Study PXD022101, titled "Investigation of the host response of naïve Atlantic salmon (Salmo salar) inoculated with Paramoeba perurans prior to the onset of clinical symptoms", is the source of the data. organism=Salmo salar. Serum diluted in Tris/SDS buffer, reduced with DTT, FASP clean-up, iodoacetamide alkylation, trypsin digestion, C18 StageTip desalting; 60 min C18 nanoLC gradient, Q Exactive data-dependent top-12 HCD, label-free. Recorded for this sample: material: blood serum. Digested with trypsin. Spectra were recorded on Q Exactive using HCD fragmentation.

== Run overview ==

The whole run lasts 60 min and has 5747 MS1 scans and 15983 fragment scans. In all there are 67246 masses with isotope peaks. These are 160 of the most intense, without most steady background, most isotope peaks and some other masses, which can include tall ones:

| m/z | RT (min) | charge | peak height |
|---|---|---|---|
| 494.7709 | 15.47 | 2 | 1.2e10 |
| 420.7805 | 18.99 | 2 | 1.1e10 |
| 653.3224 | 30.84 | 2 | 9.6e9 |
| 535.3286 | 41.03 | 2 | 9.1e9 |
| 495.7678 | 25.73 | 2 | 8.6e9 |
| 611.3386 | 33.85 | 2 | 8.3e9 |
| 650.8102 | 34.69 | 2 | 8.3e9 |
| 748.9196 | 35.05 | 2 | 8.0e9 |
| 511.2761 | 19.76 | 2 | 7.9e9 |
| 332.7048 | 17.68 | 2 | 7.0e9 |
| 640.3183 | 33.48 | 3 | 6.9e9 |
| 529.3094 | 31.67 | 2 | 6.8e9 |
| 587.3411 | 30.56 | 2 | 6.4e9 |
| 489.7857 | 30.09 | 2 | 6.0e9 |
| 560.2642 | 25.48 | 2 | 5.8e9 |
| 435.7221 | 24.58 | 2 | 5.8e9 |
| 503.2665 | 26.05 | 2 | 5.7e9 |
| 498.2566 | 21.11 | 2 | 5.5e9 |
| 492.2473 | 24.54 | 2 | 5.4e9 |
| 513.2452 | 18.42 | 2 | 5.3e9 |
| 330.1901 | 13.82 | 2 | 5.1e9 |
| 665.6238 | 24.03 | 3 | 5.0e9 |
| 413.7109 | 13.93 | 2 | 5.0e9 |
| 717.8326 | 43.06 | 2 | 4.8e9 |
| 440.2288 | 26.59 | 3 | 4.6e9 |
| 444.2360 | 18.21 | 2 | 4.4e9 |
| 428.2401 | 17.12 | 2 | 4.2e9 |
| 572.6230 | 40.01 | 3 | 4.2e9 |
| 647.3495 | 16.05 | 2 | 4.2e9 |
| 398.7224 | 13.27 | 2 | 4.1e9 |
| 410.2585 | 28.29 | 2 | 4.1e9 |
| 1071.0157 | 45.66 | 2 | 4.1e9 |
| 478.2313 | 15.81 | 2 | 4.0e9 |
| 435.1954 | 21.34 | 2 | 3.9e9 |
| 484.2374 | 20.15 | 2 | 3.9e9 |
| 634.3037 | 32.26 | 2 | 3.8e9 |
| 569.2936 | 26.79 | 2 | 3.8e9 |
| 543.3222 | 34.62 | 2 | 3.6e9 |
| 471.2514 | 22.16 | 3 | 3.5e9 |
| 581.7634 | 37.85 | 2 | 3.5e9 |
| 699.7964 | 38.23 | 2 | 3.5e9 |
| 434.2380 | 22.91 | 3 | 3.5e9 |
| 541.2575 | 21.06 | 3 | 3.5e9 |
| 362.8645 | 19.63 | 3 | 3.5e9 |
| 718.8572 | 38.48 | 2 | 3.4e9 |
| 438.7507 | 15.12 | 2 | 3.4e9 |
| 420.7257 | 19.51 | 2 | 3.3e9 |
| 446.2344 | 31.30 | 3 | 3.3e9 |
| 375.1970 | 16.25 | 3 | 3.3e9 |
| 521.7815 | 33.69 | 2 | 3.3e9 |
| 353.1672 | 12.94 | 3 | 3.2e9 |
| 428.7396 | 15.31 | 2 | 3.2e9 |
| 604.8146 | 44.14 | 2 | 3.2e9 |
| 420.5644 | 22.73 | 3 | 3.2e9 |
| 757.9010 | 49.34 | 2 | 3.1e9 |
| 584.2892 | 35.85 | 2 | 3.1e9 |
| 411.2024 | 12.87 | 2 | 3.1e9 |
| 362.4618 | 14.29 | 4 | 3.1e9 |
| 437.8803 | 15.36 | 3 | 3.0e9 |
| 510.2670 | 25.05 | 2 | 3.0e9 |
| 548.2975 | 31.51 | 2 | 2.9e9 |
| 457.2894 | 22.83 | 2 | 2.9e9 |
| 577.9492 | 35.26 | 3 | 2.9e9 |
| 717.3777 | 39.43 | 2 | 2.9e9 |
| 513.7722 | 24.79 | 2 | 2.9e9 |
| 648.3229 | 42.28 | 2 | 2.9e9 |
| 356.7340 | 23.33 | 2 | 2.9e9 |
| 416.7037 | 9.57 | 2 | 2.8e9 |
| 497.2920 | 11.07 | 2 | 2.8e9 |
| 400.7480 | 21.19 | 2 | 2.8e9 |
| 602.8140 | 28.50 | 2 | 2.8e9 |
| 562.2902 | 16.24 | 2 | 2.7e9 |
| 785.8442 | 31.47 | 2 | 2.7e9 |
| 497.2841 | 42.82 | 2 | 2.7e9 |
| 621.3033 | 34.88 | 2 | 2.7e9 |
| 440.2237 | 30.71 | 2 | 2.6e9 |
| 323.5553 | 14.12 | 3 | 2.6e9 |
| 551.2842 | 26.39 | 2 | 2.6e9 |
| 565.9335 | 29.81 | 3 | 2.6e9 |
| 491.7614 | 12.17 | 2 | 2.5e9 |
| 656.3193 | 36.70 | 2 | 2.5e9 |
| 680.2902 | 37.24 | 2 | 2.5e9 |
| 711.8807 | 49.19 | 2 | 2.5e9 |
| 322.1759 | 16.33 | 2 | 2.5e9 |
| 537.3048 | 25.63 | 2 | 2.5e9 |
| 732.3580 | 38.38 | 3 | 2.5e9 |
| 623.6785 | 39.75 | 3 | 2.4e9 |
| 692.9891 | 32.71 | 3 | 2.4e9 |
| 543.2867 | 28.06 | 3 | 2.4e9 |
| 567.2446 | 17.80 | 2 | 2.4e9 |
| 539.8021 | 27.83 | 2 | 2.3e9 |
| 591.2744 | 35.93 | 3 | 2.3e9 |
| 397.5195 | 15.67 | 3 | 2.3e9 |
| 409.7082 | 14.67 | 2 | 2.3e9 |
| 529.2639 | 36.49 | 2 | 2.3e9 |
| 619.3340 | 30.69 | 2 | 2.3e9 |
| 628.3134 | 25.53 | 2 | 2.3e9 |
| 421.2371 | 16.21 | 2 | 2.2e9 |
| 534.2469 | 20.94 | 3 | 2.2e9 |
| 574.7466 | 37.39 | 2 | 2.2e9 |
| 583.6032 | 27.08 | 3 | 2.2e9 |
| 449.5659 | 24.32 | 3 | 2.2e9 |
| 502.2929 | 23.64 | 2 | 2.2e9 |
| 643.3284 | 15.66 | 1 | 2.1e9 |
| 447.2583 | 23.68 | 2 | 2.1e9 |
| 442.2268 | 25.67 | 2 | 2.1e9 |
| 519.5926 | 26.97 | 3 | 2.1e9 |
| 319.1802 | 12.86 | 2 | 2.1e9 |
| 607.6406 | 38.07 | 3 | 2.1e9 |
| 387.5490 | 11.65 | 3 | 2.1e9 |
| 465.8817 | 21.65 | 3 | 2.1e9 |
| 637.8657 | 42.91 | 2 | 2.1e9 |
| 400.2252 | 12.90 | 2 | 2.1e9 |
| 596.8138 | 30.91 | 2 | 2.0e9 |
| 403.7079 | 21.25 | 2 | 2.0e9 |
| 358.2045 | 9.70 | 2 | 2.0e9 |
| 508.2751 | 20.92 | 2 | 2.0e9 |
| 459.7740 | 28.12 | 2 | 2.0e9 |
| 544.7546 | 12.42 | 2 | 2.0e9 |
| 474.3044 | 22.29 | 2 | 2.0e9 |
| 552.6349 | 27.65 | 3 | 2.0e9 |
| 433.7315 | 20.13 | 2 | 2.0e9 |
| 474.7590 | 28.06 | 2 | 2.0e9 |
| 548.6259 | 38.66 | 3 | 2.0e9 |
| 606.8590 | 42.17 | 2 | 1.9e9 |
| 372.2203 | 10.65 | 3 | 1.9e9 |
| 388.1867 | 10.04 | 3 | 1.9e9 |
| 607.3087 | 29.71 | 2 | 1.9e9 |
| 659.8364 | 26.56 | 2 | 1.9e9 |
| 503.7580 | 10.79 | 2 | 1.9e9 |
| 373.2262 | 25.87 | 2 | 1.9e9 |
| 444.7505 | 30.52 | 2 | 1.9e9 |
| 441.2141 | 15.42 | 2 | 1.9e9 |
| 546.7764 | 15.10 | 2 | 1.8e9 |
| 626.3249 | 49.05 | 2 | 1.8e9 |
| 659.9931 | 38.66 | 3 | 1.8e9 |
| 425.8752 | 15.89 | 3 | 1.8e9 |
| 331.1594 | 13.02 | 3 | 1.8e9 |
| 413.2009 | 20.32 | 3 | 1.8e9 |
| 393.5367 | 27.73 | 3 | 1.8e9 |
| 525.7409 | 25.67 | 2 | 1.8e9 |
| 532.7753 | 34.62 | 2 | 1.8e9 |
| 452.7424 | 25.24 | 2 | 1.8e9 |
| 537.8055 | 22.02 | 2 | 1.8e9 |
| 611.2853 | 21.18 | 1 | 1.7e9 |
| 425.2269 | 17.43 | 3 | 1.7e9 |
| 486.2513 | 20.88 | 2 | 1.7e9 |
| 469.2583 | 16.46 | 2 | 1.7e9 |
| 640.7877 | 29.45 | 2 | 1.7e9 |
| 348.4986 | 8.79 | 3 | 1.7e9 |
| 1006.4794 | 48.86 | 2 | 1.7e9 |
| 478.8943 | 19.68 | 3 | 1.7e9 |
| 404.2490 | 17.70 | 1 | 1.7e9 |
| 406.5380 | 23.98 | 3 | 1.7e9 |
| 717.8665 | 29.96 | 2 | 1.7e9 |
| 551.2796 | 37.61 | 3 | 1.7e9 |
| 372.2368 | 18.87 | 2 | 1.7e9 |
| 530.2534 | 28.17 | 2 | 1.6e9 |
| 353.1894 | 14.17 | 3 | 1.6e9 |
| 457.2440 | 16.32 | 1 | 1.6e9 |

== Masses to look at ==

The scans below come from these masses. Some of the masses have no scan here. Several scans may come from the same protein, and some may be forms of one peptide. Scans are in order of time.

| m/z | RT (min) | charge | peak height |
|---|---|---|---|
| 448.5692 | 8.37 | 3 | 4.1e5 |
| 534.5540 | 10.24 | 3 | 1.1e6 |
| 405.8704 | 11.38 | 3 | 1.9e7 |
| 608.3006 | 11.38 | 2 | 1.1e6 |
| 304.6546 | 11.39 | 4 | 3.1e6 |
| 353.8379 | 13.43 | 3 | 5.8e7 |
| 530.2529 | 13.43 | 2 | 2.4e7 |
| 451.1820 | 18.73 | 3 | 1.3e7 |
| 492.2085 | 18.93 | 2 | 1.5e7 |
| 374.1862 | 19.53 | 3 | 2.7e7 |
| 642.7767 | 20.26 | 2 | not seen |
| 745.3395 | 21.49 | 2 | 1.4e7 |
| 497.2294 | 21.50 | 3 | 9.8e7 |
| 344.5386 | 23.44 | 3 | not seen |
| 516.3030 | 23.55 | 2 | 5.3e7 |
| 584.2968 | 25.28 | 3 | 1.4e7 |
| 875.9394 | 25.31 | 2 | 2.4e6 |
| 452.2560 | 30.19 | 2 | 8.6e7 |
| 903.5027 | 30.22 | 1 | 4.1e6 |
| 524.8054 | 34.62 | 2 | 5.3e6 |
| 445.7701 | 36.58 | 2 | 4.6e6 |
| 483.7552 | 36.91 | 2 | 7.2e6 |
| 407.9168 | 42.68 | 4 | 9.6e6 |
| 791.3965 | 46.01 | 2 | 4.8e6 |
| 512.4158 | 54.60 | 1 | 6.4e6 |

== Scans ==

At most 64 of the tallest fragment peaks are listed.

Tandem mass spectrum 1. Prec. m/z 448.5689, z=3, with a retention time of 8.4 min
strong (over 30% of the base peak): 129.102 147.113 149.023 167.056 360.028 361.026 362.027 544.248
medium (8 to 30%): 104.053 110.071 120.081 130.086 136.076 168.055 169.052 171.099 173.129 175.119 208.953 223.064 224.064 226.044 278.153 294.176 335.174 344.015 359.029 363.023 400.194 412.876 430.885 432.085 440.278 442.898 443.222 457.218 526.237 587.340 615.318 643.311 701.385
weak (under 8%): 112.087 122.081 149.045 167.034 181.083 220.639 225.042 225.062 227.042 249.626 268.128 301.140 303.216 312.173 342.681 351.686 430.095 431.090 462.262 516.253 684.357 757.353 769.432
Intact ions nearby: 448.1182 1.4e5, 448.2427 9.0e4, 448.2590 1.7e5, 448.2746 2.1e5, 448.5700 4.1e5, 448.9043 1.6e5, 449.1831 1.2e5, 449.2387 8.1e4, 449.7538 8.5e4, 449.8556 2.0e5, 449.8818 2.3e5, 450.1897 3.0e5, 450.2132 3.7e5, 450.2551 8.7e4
Identified fragments: 110.071 imm H | 112.087 imm R-17 | 120.081 imm F | 129.102 y1-18 | 130.086 y1-17 | 147.113 y1 | 220.639 y3(2+) | 294.176 y4(2+) | 303.216 y2 | 342.681 y5-17(2+) | 400.194 b3 | 440.278 y3 | 442.898 precursor-17(3+) | 457.218 b4 | 516.253 a5 | 526.237 b5-18 | 544.248 b5 | 587.340 y4 | 615.318 a6 | 643.311 b6 | 684.357 y5-17 | 701.385 y5 | 757.353 b7
Plausible peptides: {"RQDGSVNFHRK": 0.99}

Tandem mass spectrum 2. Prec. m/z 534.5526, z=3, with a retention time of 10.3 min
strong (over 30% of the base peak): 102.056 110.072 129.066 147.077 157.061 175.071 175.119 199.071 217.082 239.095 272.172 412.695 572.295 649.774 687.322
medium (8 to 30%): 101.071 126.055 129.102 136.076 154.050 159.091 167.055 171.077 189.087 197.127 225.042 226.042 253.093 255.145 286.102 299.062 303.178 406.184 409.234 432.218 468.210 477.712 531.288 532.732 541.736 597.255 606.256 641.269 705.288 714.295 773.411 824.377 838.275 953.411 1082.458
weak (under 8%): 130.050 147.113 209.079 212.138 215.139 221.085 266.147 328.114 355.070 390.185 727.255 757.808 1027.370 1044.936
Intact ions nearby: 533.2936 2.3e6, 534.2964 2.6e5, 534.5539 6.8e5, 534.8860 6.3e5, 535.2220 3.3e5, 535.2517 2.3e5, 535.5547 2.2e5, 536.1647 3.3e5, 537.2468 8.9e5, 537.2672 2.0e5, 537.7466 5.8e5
Identified fragments: 102.056 imm E | 110.072 imm H | 136.076 imm Y | 147.077 a2 | 157.061 b2-18 | 175.071 b2 | 175.119 y1 | 189.087 internal SE-28 | 199.071 internal SE-18 | 217.082 internal SE | 253.093 internal HD | 255.145 y2-17 | 272.172 y2 | 286.102 b3-18 | 409.234 y3 | 412.695 y6(2+) | 468.210 y7-18(2+) | 532.732 y8-18(2+) | 541.736 y8(2+) | 572.295 y4 | 597.255 y9-18(2+) | 606.256 y9(2+) | 649.774 y10(2+) | 687.322 y5 | 705.288 y11-18(2+) | 714.295 y11(2+) | 757.808 y12(2+) | 824.377 y6 | 1082.458 y8
Plausible peptides: {"SSESEEEHDYHPR": 0.99}

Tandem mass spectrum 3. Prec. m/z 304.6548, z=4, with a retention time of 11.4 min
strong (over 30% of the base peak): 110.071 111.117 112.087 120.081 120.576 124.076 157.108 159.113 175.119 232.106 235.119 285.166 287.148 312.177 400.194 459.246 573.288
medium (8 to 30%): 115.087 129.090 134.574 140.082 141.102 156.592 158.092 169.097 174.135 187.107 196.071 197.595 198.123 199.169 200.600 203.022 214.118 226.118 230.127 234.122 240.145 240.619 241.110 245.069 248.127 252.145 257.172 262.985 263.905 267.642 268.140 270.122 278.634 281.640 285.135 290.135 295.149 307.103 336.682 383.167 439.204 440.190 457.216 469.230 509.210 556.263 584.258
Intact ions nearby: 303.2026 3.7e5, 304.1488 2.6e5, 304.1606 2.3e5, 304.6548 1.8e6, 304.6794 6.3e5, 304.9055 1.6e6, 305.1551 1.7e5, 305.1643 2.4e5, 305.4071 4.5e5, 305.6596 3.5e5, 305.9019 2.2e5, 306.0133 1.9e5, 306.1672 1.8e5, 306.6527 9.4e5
Against scan 1, the neutral mass is about 128.09 Da lighter. Recurring here: that scan's b3 and b4. Moved by the same mass, divided by the ion's charge: scan 1's y2 to 175.119 (y1 here), y3 to 312.177 (y2 here), y3(2+) to 156.592 (y2(2+) here), y4 to 459.246 (y3 here), y4(2+) to 230.127 (y3(2+) here).
Identified fragments: 110.071 imm H | 112.087 imm R-17 | 120.081 imm F | 134.574 b2-17(2+) | 156.592 y2(2+) | 157.108 y1-18 | 158.092 y1-17 | 159.113 internal SV-28 | 169.097 internal SV-18 | 175.119 y1 | 187.107 internal SV | 200.600 b3(2+) | 214.118 internal VN | 230.127 y3(2+) | 257.172 a2 | 268.140 b2-17 | 278.634 y4-17(2+) | 285.135 internal FH | 285.166 b2 | 287.148 y4(2+) | 295.149 y2-17 | 312.177 y2 | 336.682 y5(2+) | 383.167 b3-17 | 400.194 b3 | 439.204 b4-18 | 440.190 b4-17 | 457.216 b4 | 459.246 y3 | 556.263 y4-17 | 573.288 y4
Plausible peptides: {"RQDGSVNFHR": 0.99}

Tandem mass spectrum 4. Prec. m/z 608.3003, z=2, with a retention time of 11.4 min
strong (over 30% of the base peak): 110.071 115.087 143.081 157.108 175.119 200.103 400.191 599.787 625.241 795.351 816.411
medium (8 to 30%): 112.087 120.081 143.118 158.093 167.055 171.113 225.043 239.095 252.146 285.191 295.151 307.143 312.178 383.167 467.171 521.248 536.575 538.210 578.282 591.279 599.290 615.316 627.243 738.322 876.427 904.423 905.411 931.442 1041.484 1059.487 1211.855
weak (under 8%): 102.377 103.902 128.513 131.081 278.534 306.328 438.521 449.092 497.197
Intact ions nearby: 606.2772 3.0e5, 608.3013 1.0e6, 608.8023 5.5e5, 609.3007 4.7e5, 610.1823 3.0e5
The same neutral mass as scan 3, in a different charge state and at about the same time. Shared peaks include that scan's b3, y1 and y2.
Identified fragments: 110.071 imm H | 112.087 imm R-17 | 120.081 imm F | 157.108 y1-18 | 158.093 y1-17 | 175.119 y1 | 295.151 y2-17 | 312.178 y2 | 383.167 b3-17 | 400.191 b3 | 521.248 b9(2+) | 599.290 precursor-18(2+) | 599.787 precursor-17(2+) | 816.411 y7 | 876.427 a8 | 904.423 b8 | 931.442 y8 | 1041.484 b9 | 1059.487 y9
Plausible peptides: {"RQDGSVNFHR": 0.99}

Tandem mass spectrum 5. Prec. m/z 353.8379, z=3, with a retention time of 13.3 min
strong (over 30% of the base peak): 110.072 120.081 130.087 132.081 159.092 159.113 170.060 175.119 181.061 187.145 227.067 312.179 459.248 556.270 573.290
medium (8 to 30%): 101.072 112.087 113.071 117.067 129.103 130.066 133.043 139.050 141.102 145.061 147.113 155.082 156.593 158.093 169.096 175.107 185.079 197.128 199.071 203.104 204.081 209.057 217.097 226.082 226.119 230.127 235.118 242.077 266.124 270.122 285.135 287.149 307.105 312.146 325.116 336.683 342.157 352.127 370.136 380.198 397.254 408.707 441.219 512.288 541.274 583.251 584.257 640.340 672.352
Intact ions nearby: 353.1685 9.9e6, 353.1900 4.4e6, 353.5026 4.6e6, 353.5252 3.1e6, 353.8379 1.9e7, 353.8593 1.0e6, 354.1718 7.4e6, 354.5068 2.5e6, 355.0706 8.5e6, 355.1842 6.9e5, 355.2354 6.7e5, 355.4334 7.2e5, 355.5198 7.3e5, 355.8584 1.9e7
Compared with scan 3, the neutral mass is about 156.10 Da lighter. The peaks in common include that scan's y1, y2, y2(2+), y3, y3(2+), y4, y4(2+) and y5(2+).
Identified fragments: 101.072 a1 | 110.072 imm H | 112.087 imm R-17 | 117.067 internal GS-28 | 120.081 imm F | 145.061 internal GS | 156.593 y2(2+) | 158.093 y1-17 | 175.119 y1 | 226.082 b2-18 | 227.067 b2-17 | 230.127 y3(2+) | 285.135 internal FH | 287.149 y4(2+) | 312.179 y2 | 336.683 y5(2+) | 370.136 b4-18 | 380.198 y6(2+) | 408.707 y7(2+) | 459.248 y3 | 556.270 y4-17 | 573.290 y4 | 583.251 b6-18 | 672.352 y5
Plausible peptides: {"QDGSVNFHR": 0.99}

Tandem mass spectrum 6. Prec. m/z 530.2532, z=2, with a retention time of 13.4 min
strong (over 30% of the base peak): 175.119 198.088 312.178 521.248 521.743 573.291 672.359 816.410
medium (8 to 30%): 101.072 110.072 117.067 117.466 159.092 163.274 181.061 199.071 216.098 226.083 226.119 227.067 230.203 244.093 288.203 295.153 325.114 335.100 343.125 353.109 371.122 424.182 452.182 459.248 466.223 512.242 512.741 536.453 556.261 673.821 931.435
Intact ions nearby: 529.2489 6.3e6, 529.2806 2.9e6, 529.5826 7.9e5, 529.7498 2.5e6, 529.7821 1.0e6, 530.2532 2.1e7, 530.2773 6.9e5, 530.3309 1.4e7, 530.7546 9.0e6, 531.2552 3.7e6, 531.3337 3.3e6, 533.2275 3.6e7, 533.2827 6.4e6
Same neutral mass as scan 5, in a different charge state and at about the same time. The peaks in common include scan 5's y1, y2, y3, y4 and y5.
Identified fragments: 101.072 a1 | 110.072 imm H | 175.119 y1 | 216.098 a2 | 226.083 b2-18 | 227.067 b2-17 | 244.093 b2 | 295.153 y2-17 | 312.178 y2 | 371.122 b4-17 | 459.248 y3 | 466.223 y8(2+) | 521.248 precursor-18(2+) | 521.743 precursor-17(2+) | 556.261 y4-17 | 573.291 y4 | 672.359 y5 | 816.410 y7 | 931.435 y8
Plausible peptides: {"QDGSVNFHR": 0.99}

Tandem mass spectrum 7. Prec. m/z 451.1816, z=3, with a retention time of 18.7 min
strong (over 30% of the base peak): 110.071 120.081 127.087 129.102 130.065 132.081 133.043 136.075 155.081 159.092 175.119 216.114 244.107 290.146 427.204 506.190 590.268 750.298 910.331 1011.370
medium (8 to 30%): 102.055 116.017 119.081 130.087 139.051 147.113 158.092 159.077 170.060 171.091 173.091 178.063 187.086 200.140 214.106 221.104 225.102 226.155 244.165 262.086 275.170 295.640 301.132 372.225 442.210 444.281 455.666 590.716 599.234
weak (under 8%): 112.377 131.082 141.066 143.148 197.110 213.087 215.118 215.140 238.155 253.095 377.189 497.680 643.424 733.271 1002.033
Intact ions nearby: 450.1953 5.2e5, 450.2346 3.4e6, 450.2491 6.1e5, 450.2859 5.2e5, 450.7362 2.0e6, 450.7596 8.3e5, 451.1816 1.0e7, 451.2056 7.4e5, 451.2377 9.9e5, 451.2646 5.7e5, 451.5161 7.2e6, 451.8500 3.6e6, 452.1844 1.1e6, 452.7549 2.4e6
Identified fragments: 110.071 imm H | 127.087 a2 | 133.043 imm C(cam) | 136.075 imm Y | 155.081 b2 | 158.092 y1-17 | 159.092 imm W | 175.119 y1 | 214.106 y3(2+) | 216.114 internal GW-28 | 244.107 internal GW | 253.095 internal HD | 262.086 internal TC[Carbamidomethyl] | 290.146 y2 | 295.640 y4(2+) | 301.132 internal YH | 427.204 y3 | 442.210 b4 | 455.666 y6(2+) | 497.680 y7-17(2+) | 506.190 y7(2+) | 590.268 y4 | 590.716 y8-17(2+) | 599.234 y8(2+) | 733.271 y5-17 | 750.298 y5 | 910.331 y6 | 1011.370 y7
Plausible peptides: {"PGWTC[Carbamidomethyl]C[Carbamidomethyl]YHDR": 0.99}

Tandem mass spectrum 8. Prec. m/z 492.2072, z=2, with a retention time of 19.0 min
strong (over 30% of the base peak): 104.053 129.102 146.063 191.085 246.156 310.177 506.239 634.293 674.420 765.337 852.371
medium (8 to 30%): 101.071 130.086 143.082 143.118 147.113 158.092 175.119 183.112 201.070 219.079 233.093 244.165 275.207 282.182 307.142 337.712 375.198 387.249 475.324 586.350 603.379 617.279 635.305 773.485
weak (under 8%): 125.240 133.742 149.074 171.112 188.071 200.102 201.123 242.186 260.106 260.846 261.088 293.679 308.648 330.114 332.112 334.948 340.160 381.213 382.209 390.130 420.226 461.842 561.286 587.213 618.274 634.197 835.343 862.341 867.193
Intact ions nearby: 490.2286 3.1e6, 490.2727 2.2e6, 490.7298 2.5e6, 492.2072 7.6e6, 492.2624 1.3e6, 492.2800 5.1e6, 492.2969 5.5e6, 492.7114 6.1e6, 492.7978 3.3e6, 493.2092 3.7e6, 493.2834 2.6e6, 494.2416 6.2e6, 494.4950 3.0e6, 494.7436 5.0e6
Identified fragments: 101.071 imm Q | 104.053 imm M | 158.092 y1-17 | 175.119 y1 | 191.085 a2 | 201.070 b2-18 | 219.079 b2 | 233.093 internal ME-28 | 246.156 y2 | 260.106 internal MQ | 261.088 internal ME | 308.648 y5-18(2+) | 332.112 b3-18 | 375.198 y3 | 506.239 y4 | 634.293 y5 | 765.337 y6 | 835.343 y7-17 | 852.371 y7
Plausible peptides: {"MSMQMEAR": 0.99}

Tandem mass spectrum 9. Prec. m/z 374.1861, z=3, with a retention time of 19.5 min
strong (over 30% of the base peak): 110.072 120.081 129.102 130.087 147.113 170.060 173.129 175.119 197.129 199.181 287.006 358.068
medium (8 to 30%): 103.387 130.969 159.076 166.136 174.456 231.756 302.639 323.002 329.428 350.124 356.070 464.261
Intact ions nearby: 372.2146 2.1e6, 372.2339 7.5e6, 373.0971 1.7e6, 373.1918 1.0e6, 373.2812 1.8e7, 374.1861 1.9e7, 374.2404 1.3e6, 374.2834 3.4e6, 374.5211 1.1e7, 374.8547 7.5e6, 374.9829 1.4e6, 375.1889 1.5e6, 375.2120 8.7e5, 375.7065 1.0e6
Identified fragments: no assignments
Plausible peptides: none found

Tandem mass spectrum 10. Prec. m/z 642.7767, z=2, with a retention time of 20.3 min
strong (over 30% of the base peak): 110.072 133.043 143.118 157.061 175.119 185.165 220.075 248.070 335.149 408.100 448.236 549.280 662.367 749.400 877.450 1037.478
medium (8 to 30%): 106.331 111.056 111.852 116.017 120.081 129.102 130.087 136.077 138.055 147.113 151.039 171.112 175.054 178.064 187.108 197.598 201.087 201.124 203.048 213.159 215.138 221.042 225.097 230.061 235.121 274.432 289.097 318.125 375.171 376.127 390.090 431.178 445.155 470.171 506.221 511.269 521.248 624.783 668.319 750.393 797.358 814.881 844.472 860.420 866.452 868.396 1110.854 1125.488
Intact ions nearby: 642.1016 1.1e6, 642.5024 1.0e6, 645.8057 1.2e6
Identified fragments: 133.043 a1 | 175.119 y1 | 201.124 internal SL | 215.138 internal LT | 220.075 a2 | 230.061 b2-18 | 248.070 b2 | 289.097 internal C[Carbamidomethyl]Q | 318.125 y2-17 | 335.149 y2 | 375.171 internal TIC[Carbamidomethyl] | 376.127 internal SC[Carbamidomethyl]Q | 390.090 b3-18 | 408.100 b3 | 448.236 y3 | 549.280 y4 | 662.367 y5 | 749.400 y6 | 860.420 y7-17 | 877.450 y7 | 1037.478 y8
Plausible peptides: {"C[Carbamidomethyl]SC[Carbamidomethyl]QSLTIC[Carbamidomethyl]R": 0.99}

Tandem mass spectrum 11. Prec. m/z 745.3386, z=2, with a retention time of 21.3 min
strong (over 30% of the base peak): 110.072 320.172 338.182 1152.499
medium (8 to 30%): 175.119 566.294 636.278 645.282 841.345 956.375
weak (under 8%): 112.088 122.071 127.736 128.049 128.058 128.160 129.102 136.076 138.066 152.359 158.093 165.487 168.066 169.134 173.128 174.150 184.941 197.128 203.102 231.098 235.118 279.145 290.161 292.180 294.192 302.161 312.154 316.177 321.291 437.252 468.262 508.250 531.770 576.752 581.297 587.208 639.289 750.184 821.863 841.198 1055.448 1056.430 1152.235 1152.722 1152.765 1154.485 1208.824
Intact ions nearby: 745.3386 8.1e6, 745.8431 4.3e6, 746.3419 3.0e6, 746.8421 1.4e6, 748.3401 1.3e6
Identified fragments: 110.072 imm H | 112.088 imm R-17 | 136.076 imm Y | 158.093 y1-17 | 169.134 internal PV-28 | 173.128 a2 | 175.119 y1 | 197.128 internal PV | 235.118 internal HP | 312.154 internal PVD | 320.172 b3-18 | 338.182 b3 | 437.252 y3 | 566.294 y4 | 576.752 b10(2+) | 636.278 y10-18(2+) | 645.282 y10(2+) | 841.345 y6 | 956.375 y7 | 1055.448 y8 | 1152.499 b10
Plausible peptides: {"SLHPVDC[Carbamidomethyl]DEVYR": 0.99}

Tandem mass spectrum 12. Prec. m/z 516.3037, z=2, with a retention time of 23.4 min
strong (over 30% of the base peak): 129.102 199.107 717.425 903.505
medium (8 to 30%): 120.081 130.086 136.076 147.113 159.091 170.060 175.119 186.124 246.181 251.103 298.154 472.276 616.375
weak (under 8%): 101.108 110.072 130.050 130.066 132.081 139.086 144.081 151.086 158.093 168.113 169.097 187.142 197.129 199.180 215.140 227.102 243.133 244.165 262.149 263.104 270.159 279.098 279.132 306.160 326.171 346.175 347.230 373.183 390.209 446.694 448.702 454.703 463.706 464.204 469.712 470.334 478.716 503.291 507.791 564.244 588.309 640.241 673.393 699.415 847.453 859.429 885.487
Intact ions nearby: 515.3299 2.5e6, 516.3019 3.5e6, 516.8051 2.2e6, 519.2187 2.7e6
Identified fragments: 101.108 a1 | 158.093 y1-17 | 159.091 imm W | 175.119 y1 | 262.149 y2 | 298.154 b2-17 | 373.183 y3-17 | 390.209 y3 | 503.291 y4 | 507.791 precursor-17(2+) | 616.375 y5 | 699.415 y6-18 | 717.425 y6 | 885.487 y7-18 | 903.505 y7
Plausible peptides: {"KWTLIQSR": 0.99}

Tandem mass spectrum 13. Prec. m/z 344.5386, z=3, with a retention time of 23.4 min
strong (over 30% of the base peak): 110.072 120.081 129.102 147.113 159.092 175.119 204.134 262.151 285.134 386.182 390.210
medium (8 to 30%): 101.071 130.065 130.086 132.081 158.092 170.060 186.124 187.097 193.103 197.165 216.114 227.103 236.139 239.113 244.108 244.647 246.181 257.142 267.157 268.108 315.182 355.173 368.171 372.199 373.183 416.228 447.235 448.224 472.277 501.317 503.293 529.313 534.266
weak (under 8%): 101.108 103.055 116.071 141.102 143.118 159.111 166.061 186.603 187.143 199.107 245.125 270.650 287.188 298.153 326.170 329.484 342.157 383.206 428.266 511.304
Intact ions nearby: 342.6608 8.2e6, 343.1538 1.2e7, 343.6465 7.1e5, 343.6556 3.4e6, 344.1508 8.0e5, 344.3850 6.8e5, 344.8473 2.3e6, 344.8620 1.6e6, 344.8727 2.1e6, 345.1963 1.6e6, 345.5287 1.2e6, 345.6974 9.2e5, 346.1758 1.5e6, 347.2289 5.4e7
The same neutral mass as scan 12, in a different charge state and at about the same time. The peaks in common include that scan's y1, y2, y3 and y4.
Identified fragments: 101.071 imm Q | 101.108 a1 | 158.092 b2(2+) | 159.092 imm W | 175.119 y1 | 186.603 y3-18(2+) | 187.097 y3-17(2+) | 245.125 y2-17 | 262.151 y2 | 287.188 a2 | 298.153 b2-17 | 315.182 b2 | 372.199 y3-18 | 373.183 y3-17 | 390.210 y3 | 416.228 b3 | 501.317 a4 | 503.293 y4 | 511.304 b4-18 | 529.313 b4
Plausible peptides: {"KWTLIQSR": 0.99}

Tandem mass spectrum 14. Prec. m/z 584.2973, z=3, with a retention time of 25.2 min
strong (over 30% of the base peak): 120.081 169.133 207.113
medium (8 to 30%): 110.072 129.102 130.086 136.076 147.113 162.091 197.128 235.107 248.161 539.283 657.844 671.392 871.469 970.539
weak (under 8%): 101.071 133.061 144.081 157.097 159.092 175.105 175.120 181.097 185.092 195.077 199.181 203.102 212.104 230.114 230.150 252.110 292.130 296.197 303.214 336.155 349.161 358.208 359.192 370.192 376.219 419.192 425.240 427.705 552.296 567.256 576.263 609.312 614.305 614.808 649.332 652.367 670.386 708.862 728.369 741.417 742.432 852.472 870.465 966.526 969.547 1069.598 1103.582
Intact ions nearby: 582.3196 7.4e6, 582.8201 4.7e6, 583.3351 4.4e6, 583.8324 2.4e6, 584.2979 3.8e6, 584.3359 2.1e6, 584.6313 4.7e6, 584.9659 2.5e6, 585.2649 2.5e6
Identified fragments: 101.071 imm Q | 110.072 imm H | 120.081 imm F | 129.102 y1-18 | 130.086 y1-17 | 136.076 imm Y | 147.113 y1 | 185.092 internal TT-18 | 203.102 internal TT | 207.113 a2 | 212.104 internal PN | 230.114 internal QT | 230.150 y2-18 | 235.107 b2 | 248.161 y2 | 252.110 internal NH | 292.130 internal YQ | 336.155 b3 | 349.161 internal PNH | 358.208 y3-18 | 359.192 y3-17 | 376.219 y3 | 419.192 b4-18 | 539.283 y4 | 552.296 y9(2+) | 609.312 y10(2+) | 649.332 y11-17(2+) | 652.367 y5 | 657.844 y11(2+) | 966.526 y8 | 1103.582 y9
Plausible peptides: {"SFTTPNHNSLIYQTK": 0.99}

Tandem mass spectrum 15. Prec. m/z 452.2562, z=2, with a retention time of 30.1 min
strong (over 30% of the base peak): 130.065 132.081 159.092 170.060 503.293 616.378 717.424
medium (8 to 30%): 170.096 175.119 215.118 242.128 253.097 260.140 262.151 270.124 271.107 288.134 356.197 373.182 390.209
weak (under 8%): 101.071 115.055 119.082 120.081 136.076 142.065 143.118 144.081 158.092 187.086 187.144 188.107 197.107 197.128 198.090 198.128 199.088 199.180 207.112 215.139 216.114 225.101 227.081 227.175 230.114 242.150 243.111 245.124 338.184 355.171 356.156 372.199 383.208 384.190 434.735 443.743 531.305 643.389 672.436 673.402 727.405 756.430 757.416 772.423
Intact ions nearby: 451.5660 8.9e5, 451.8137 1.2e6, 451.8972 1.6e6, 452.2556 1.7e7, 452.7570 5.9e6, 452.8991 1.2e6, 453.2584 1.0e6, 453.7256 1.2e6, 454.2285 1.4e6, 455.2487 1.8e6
Compared with scan 12, the neutral mass is about 128.10 Da lighter. Recurring here: that scan's y1, y2, y3, y4, y5 and y6.
Identified fragments: 101.071 imm Q | 158.092 y1-17 | 159.092 imm W | 175.119 y1 | 187.144 internal TL-28 | 197.128 internal TL-18 | 199.180 internal LI-28 | 215.139 internal TL | 227.175 internal LI | 242.150 internal IQ | 245.124 y2-17 | 260.140 a2 | 262.151 y2 | 270.124 b2-18 | 288.134 b2 | 372.199 y3-18 | 373.182 y3-17 | 383.208 b3-18 | 390.209 y3 | 443.743 precursor-17(2+) | 503.293 y4 | 616.378 y5 | 717.424 y6
Plausible peptides: {"WTLIQSR": 0.99}

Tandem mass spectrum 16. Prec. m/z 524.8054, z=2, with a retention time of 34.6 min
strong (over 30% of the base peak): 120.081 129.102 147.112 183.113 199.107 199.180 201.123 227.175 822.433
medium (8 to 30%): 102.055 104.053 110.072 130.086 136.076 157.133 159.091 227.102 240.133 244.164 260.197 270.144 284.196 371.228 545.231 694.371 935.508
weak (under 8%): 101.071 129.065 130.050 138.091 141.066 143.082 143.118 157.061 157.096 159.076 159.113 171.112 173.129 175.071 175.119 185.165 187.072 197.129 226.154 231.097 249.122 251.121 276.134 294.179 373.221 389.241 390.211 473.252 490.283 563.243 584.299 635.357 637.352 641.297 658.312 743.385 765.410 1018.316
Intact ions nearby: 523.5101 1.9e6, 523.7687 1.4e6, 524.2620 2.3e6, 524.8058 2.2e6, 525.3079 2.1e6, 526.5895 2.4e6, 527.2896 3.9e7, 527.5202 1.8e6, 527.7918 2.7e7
Identified fragments: 101.071 internal GA-28 | 102.055 imm E | 120.081 imm F | 129.065 internal GA | 129.102 y1-18 | 130.086 y1-17 | 143.118 internal LG-28 | 147.112 y1 | 171.112 internal LG | 199.180 a2 | 227.175 b2 | 231.097 internal TE | 249.122 internal FT | 260.197 y2 | 276.134 internal AGF | 284.196 b3 | 371.228 y3-18 | 389.241 y3 | 473.252 y4-17 | 490.283 y4 | 637.352 y5 | 694.371 y6 | 765.410 y7 | 822.433 y8 | 935.508 y9
Plausible peptides: {"LLGAGFTELK": 0.99}

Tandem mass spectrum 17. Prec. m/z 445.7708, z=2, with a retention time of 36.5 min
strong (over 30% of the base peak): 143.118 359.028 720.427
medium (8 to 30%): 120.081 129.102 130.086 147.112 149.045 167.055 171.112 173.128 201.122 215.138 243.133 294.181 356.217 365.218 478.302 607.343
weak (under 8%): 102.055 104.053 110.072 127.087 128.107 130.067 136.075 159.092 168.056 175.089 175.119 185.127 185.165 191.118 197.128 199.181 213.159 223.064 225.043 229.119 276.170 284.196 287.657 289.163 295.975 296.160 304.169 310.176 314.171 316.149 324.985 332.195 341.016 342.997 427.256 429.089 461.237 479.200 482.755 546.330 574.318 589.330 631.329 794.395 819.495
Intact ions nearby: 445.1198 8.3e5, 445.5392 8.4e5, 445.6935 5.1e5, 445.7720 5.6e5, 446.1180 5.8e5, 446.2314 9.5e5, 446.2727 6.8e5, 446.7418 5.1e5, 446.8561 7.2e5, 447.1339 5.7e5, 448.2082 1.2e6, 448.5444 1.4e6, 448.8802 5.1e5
Identified fragments: 102.055 imm E | 120.081 imm F | 129.102 y1-18 | 130.086 y1-17 | 143.118 a2 | 147.112 y1 | 171.112 b2 | 185.127 internal LA | 185.165 internal VL-28 | 213.159 internal VL | 215.138 internal LE-28 | 243.133 internal LE | 276.170 y2-18 | 284.196 b3 | 294.181 y2 | 296.160 internal ELA-18 | 314.171 internal ELA | 332.195 internal LAF | 356.217 internal LEL | 365.218 y3 | 427.256 internal LELA | 461.237 internal ELAF | 478.302 y4 | 589.330 y5-18 | 607.343 y5 | 720.427 y6 | 819.495 y7
Plausible peptides: {"AVLELAFK": 0.99}

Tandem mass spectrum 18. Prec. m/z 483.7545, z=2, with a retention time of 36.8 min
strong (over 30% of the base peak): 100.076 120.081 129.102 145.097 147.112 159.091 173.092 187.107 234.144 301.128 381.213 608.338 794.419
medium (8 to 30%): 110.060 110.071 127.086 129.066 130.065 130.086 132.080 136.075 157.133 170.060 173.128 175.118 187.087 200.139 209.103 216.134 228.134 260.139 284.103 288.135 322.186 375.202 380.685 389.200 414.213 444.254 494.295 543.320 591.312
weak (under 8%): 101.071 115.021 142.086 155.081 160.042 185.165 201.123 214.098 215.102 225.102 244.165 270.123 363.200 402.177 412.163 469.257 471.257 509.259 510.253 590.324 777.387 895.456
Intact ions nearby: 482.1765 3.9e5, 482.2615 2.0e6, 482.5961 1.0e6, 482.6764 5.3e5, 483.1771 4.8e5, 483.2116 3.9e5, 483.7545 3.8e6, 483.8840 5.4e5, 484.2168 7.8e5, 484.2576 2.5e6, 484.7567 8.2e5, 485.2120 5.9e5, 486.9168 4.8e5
Identified fragments: 120.081 imm F | 129.102 y1-18 | 130.086 y1-17 | 145.097 a2 | 147.112 y1 | 155.081 b2-18 | 159.091 imm W | 173.092 b2 | 200.139 internal NL-28 | 216.134 y2-18 | 228.134 internal NL | 234.144 y2 | 260.139 internal TW-28 | 270.123 internal TW-18 | 288.135 internal TW | 301.128 internal WN | 363.200 y3-18 | 375.202 internal NLF | 381.213 y3 | 389.200 y6-17(2+) | 402.177 internal TWN | 414.213 internal WNL | 494.295 y4 | 590.324 y5-18 | 591.312 y5-17 | 608.338 y5 | 777.387 y6-17 | 794.419 y6 | 895.456 y7
Plausible peptides: {"ATWNLFSK": 0.99}

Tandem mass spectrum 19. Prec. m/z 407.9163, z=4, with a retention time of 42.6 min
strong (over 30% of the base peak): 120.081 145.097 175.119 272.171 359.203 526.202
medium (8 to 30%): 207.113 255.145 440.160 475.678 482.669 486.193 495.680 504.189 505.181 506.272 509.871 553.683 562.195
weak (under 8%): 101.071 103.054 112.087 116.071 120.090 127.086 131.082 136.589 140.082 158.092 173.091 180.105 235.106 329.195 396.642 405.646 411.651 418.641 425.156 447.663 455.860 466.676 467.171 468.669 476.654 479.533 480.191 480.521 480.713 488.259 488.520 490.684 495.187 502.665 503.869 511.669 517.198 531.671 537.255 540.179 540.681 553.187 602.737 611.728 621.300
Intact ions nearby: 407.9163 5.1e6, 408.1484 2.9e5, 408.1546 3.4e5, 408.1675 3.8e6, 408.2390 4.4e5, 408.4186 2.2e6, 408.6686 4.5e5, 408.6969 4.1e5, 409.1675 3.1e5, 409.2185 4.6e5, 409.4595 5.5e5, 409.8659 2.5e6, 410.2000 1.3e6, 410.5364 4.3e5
Identified fragments: no assignments
Plausible peptides: unidentified

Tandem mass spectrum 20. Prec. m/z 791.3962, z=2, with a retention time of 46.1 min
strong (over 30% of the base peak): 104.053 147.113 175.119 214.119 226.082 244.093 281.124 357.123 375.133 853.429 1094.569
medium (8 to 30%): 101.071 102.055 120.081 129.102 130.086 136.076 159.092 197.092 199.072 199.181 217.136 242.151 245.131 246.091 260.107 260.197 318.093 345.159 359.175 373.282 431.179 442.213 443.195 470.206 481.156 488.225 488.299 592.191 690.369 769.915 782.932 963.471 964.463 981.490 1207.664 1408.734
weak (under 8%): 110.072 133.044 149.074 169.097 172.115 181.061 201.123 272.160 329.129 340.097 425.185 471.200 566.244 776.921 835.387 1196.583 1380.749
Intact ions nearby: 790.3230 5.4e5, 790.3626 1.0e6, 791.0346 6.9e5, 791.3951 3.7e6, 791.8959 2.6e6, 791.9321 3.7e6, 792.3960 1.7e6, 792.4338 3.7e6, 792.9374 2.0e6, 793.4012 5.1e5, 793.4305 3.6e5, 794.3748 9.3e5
Identified fragments: 101.071 imm Q | 102.055 a1 | 104.053 imm M | 129.102 y1-18 | 130.086 y1-17 | 136.076 imm Y | 147.113 y1 | 217.136 internal ML-28 | 226.082 b2-18 | 242.151 internal LQ | 244.093 b2 | 245.131 internal ML | 246.091 internal NM | 260.197 y2 | 318.093 internal SDD | 357.123 b3-18 | 359.175 internal NML | 373.282 y3 | 375.133 b3 | 431.179 internal SDDI | 470.206 b4-18 | 481.156 internal YSDD | 690.369 y6 | 853.429 y7 | 963.471 y8-18 | 964.463 y8-17 | 981.490 y8 | 1094.569 y9 | 1207.664 y10
Plausible peptides: {"ENMLLQYSDDIIK": 0.99}

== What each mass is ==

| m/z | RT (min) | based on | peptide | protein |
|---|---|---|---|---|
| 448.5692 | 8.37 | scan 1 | RQDGSVNFHRK | Microfibril-associated glycoprotein 4-like isoform X1 (A0A1S3QCJ5) |
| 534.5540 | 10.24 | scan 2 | SSESEEEHDYHPR | LG3BP |
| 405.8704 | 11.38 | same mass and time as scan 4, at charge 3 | RQDGSVNFHR | Microfibril-associated glycoprotein 4-like isoform X1 (A0A1S3QCJ5) |
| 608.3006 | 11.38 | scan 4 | RQDGSVNFHR | Microfibril-associated glycoprotein 4-like isoform X1 (A0A1S3QCJ5) |
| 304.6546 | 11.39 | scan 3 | RQDGSVNFHR | Microfibril-associated glycoprotein 4-like isoform X1 (A0A1S3QCJ5) |
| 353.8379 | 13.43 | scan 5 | QDGSVNFHR | Microfibril-associated glycoprotein 4-like isoform X1 (A0A1S3QCJ5) |
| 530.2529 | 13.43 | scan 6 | QDGSVNFHR | Microfibril-associated glycoprotein 4-like isoform X1 (A0A1S3QCJ5) |
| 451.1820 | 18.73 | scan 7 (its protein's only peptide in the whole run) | PGWTC[Carbamidomethyl]C[Carbamidomethyl]YHDR | Uncharacterized protein isoform X2 (A0A1S3RVS8) (rests on one peptide) |
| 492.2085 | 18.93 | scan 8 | MSMQMEAR | Pentraxin-related protein PTX3 (A0A1S3T2H8) |
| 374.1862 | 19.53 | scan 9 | unlabelled | - |
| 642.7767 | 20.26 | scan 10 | C[Carbamidomethyl]SC[Carbamidomethyl]QSLTIC[Carbamidomethyl]R | EGF-containing fibulin-like extracellular matrix protein 1 (A0A1S3L726) |
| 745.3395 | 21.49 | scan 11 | SLHPVDC[Carbamidomethyl]DEVYR | Microfibril-associated glycoprotein 4-like isoform X1 (A0A1S3QCJ5) |
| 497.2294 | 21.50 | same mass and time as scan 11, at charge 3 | SLHPVDC[Carbamidomethyl]DEVYR | Microfibril-associated glycoprotein 4-like isoform X1 (A0A1S3QCJ5) |
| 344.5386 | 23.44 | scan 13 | KWTLIQSR | Microfibril-associated glycoprotein 4-like isoform X1 (A0A1S3QCJ5) |
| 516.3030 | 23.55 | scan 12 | KWTLIQSR | Microfibril-associated glycoprotein 4-like isoform X1 (A0A1S3QCJ5) |
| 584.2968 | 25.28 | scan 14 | SFTTPNHNSLIYQTK | LG3BP |
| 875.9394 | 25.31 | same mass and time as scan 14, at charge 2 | SFTTPNHNSLIYQTK | LG3BP |
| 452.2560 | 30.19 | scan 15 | WTLIQSR | Microfibril-associated glycoprotein 4-like isoform X1 (A0A1S3QCJ5) |
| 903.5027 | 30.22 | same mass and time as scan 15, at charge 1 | WTLIQSR | Microfibril-associated glycoprotein 4-like isoform X1 (A0A1S3QCJ5) |
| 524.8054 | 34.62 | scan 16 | LLGAGFTELK | Aspartyl aminopeptidase (A0ABM3EF65) |
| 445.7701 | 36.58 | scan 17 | AVLELAFK | Pentraxin-related protein PTX3 (A0A1S3T2H8) |
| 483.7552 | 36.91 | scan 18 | ATWNLFSK | LG3BP |
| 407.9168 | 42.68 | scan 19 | unlabelled | - |
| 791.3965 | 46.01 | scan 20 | ENMLLQYSDDIIK | Pentraxin-related protein PTX3 (A0A1S3T2H8) |
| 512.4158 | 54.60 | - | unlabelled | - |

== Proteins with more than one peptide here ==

- Scans 1, 3, 4, 5, 6, 11, 12, 13 and 15: 6 peptides of Microfibril-associated glycoprotein 4-like isoform X1 (LOC106591053, A0A1S3QCJ5). These scans cover residues 17-28 and 63-80 of its 236 residues.
- Scans 2, 14 and 18: 3 peptides of Galectin-3-binding protein (LG3BP, B5X3W8). These scans cover residues 22-29, 426-438 and 484-498 of its 597 residues.
- Scans 8, 17 and 20: 3 peptides of Pentraxin-related protein PTX3 (LOC106613249, A0A1S3T2H8). These scans cover residues 78-90, 122-129 and 221-228 of its 457 residues.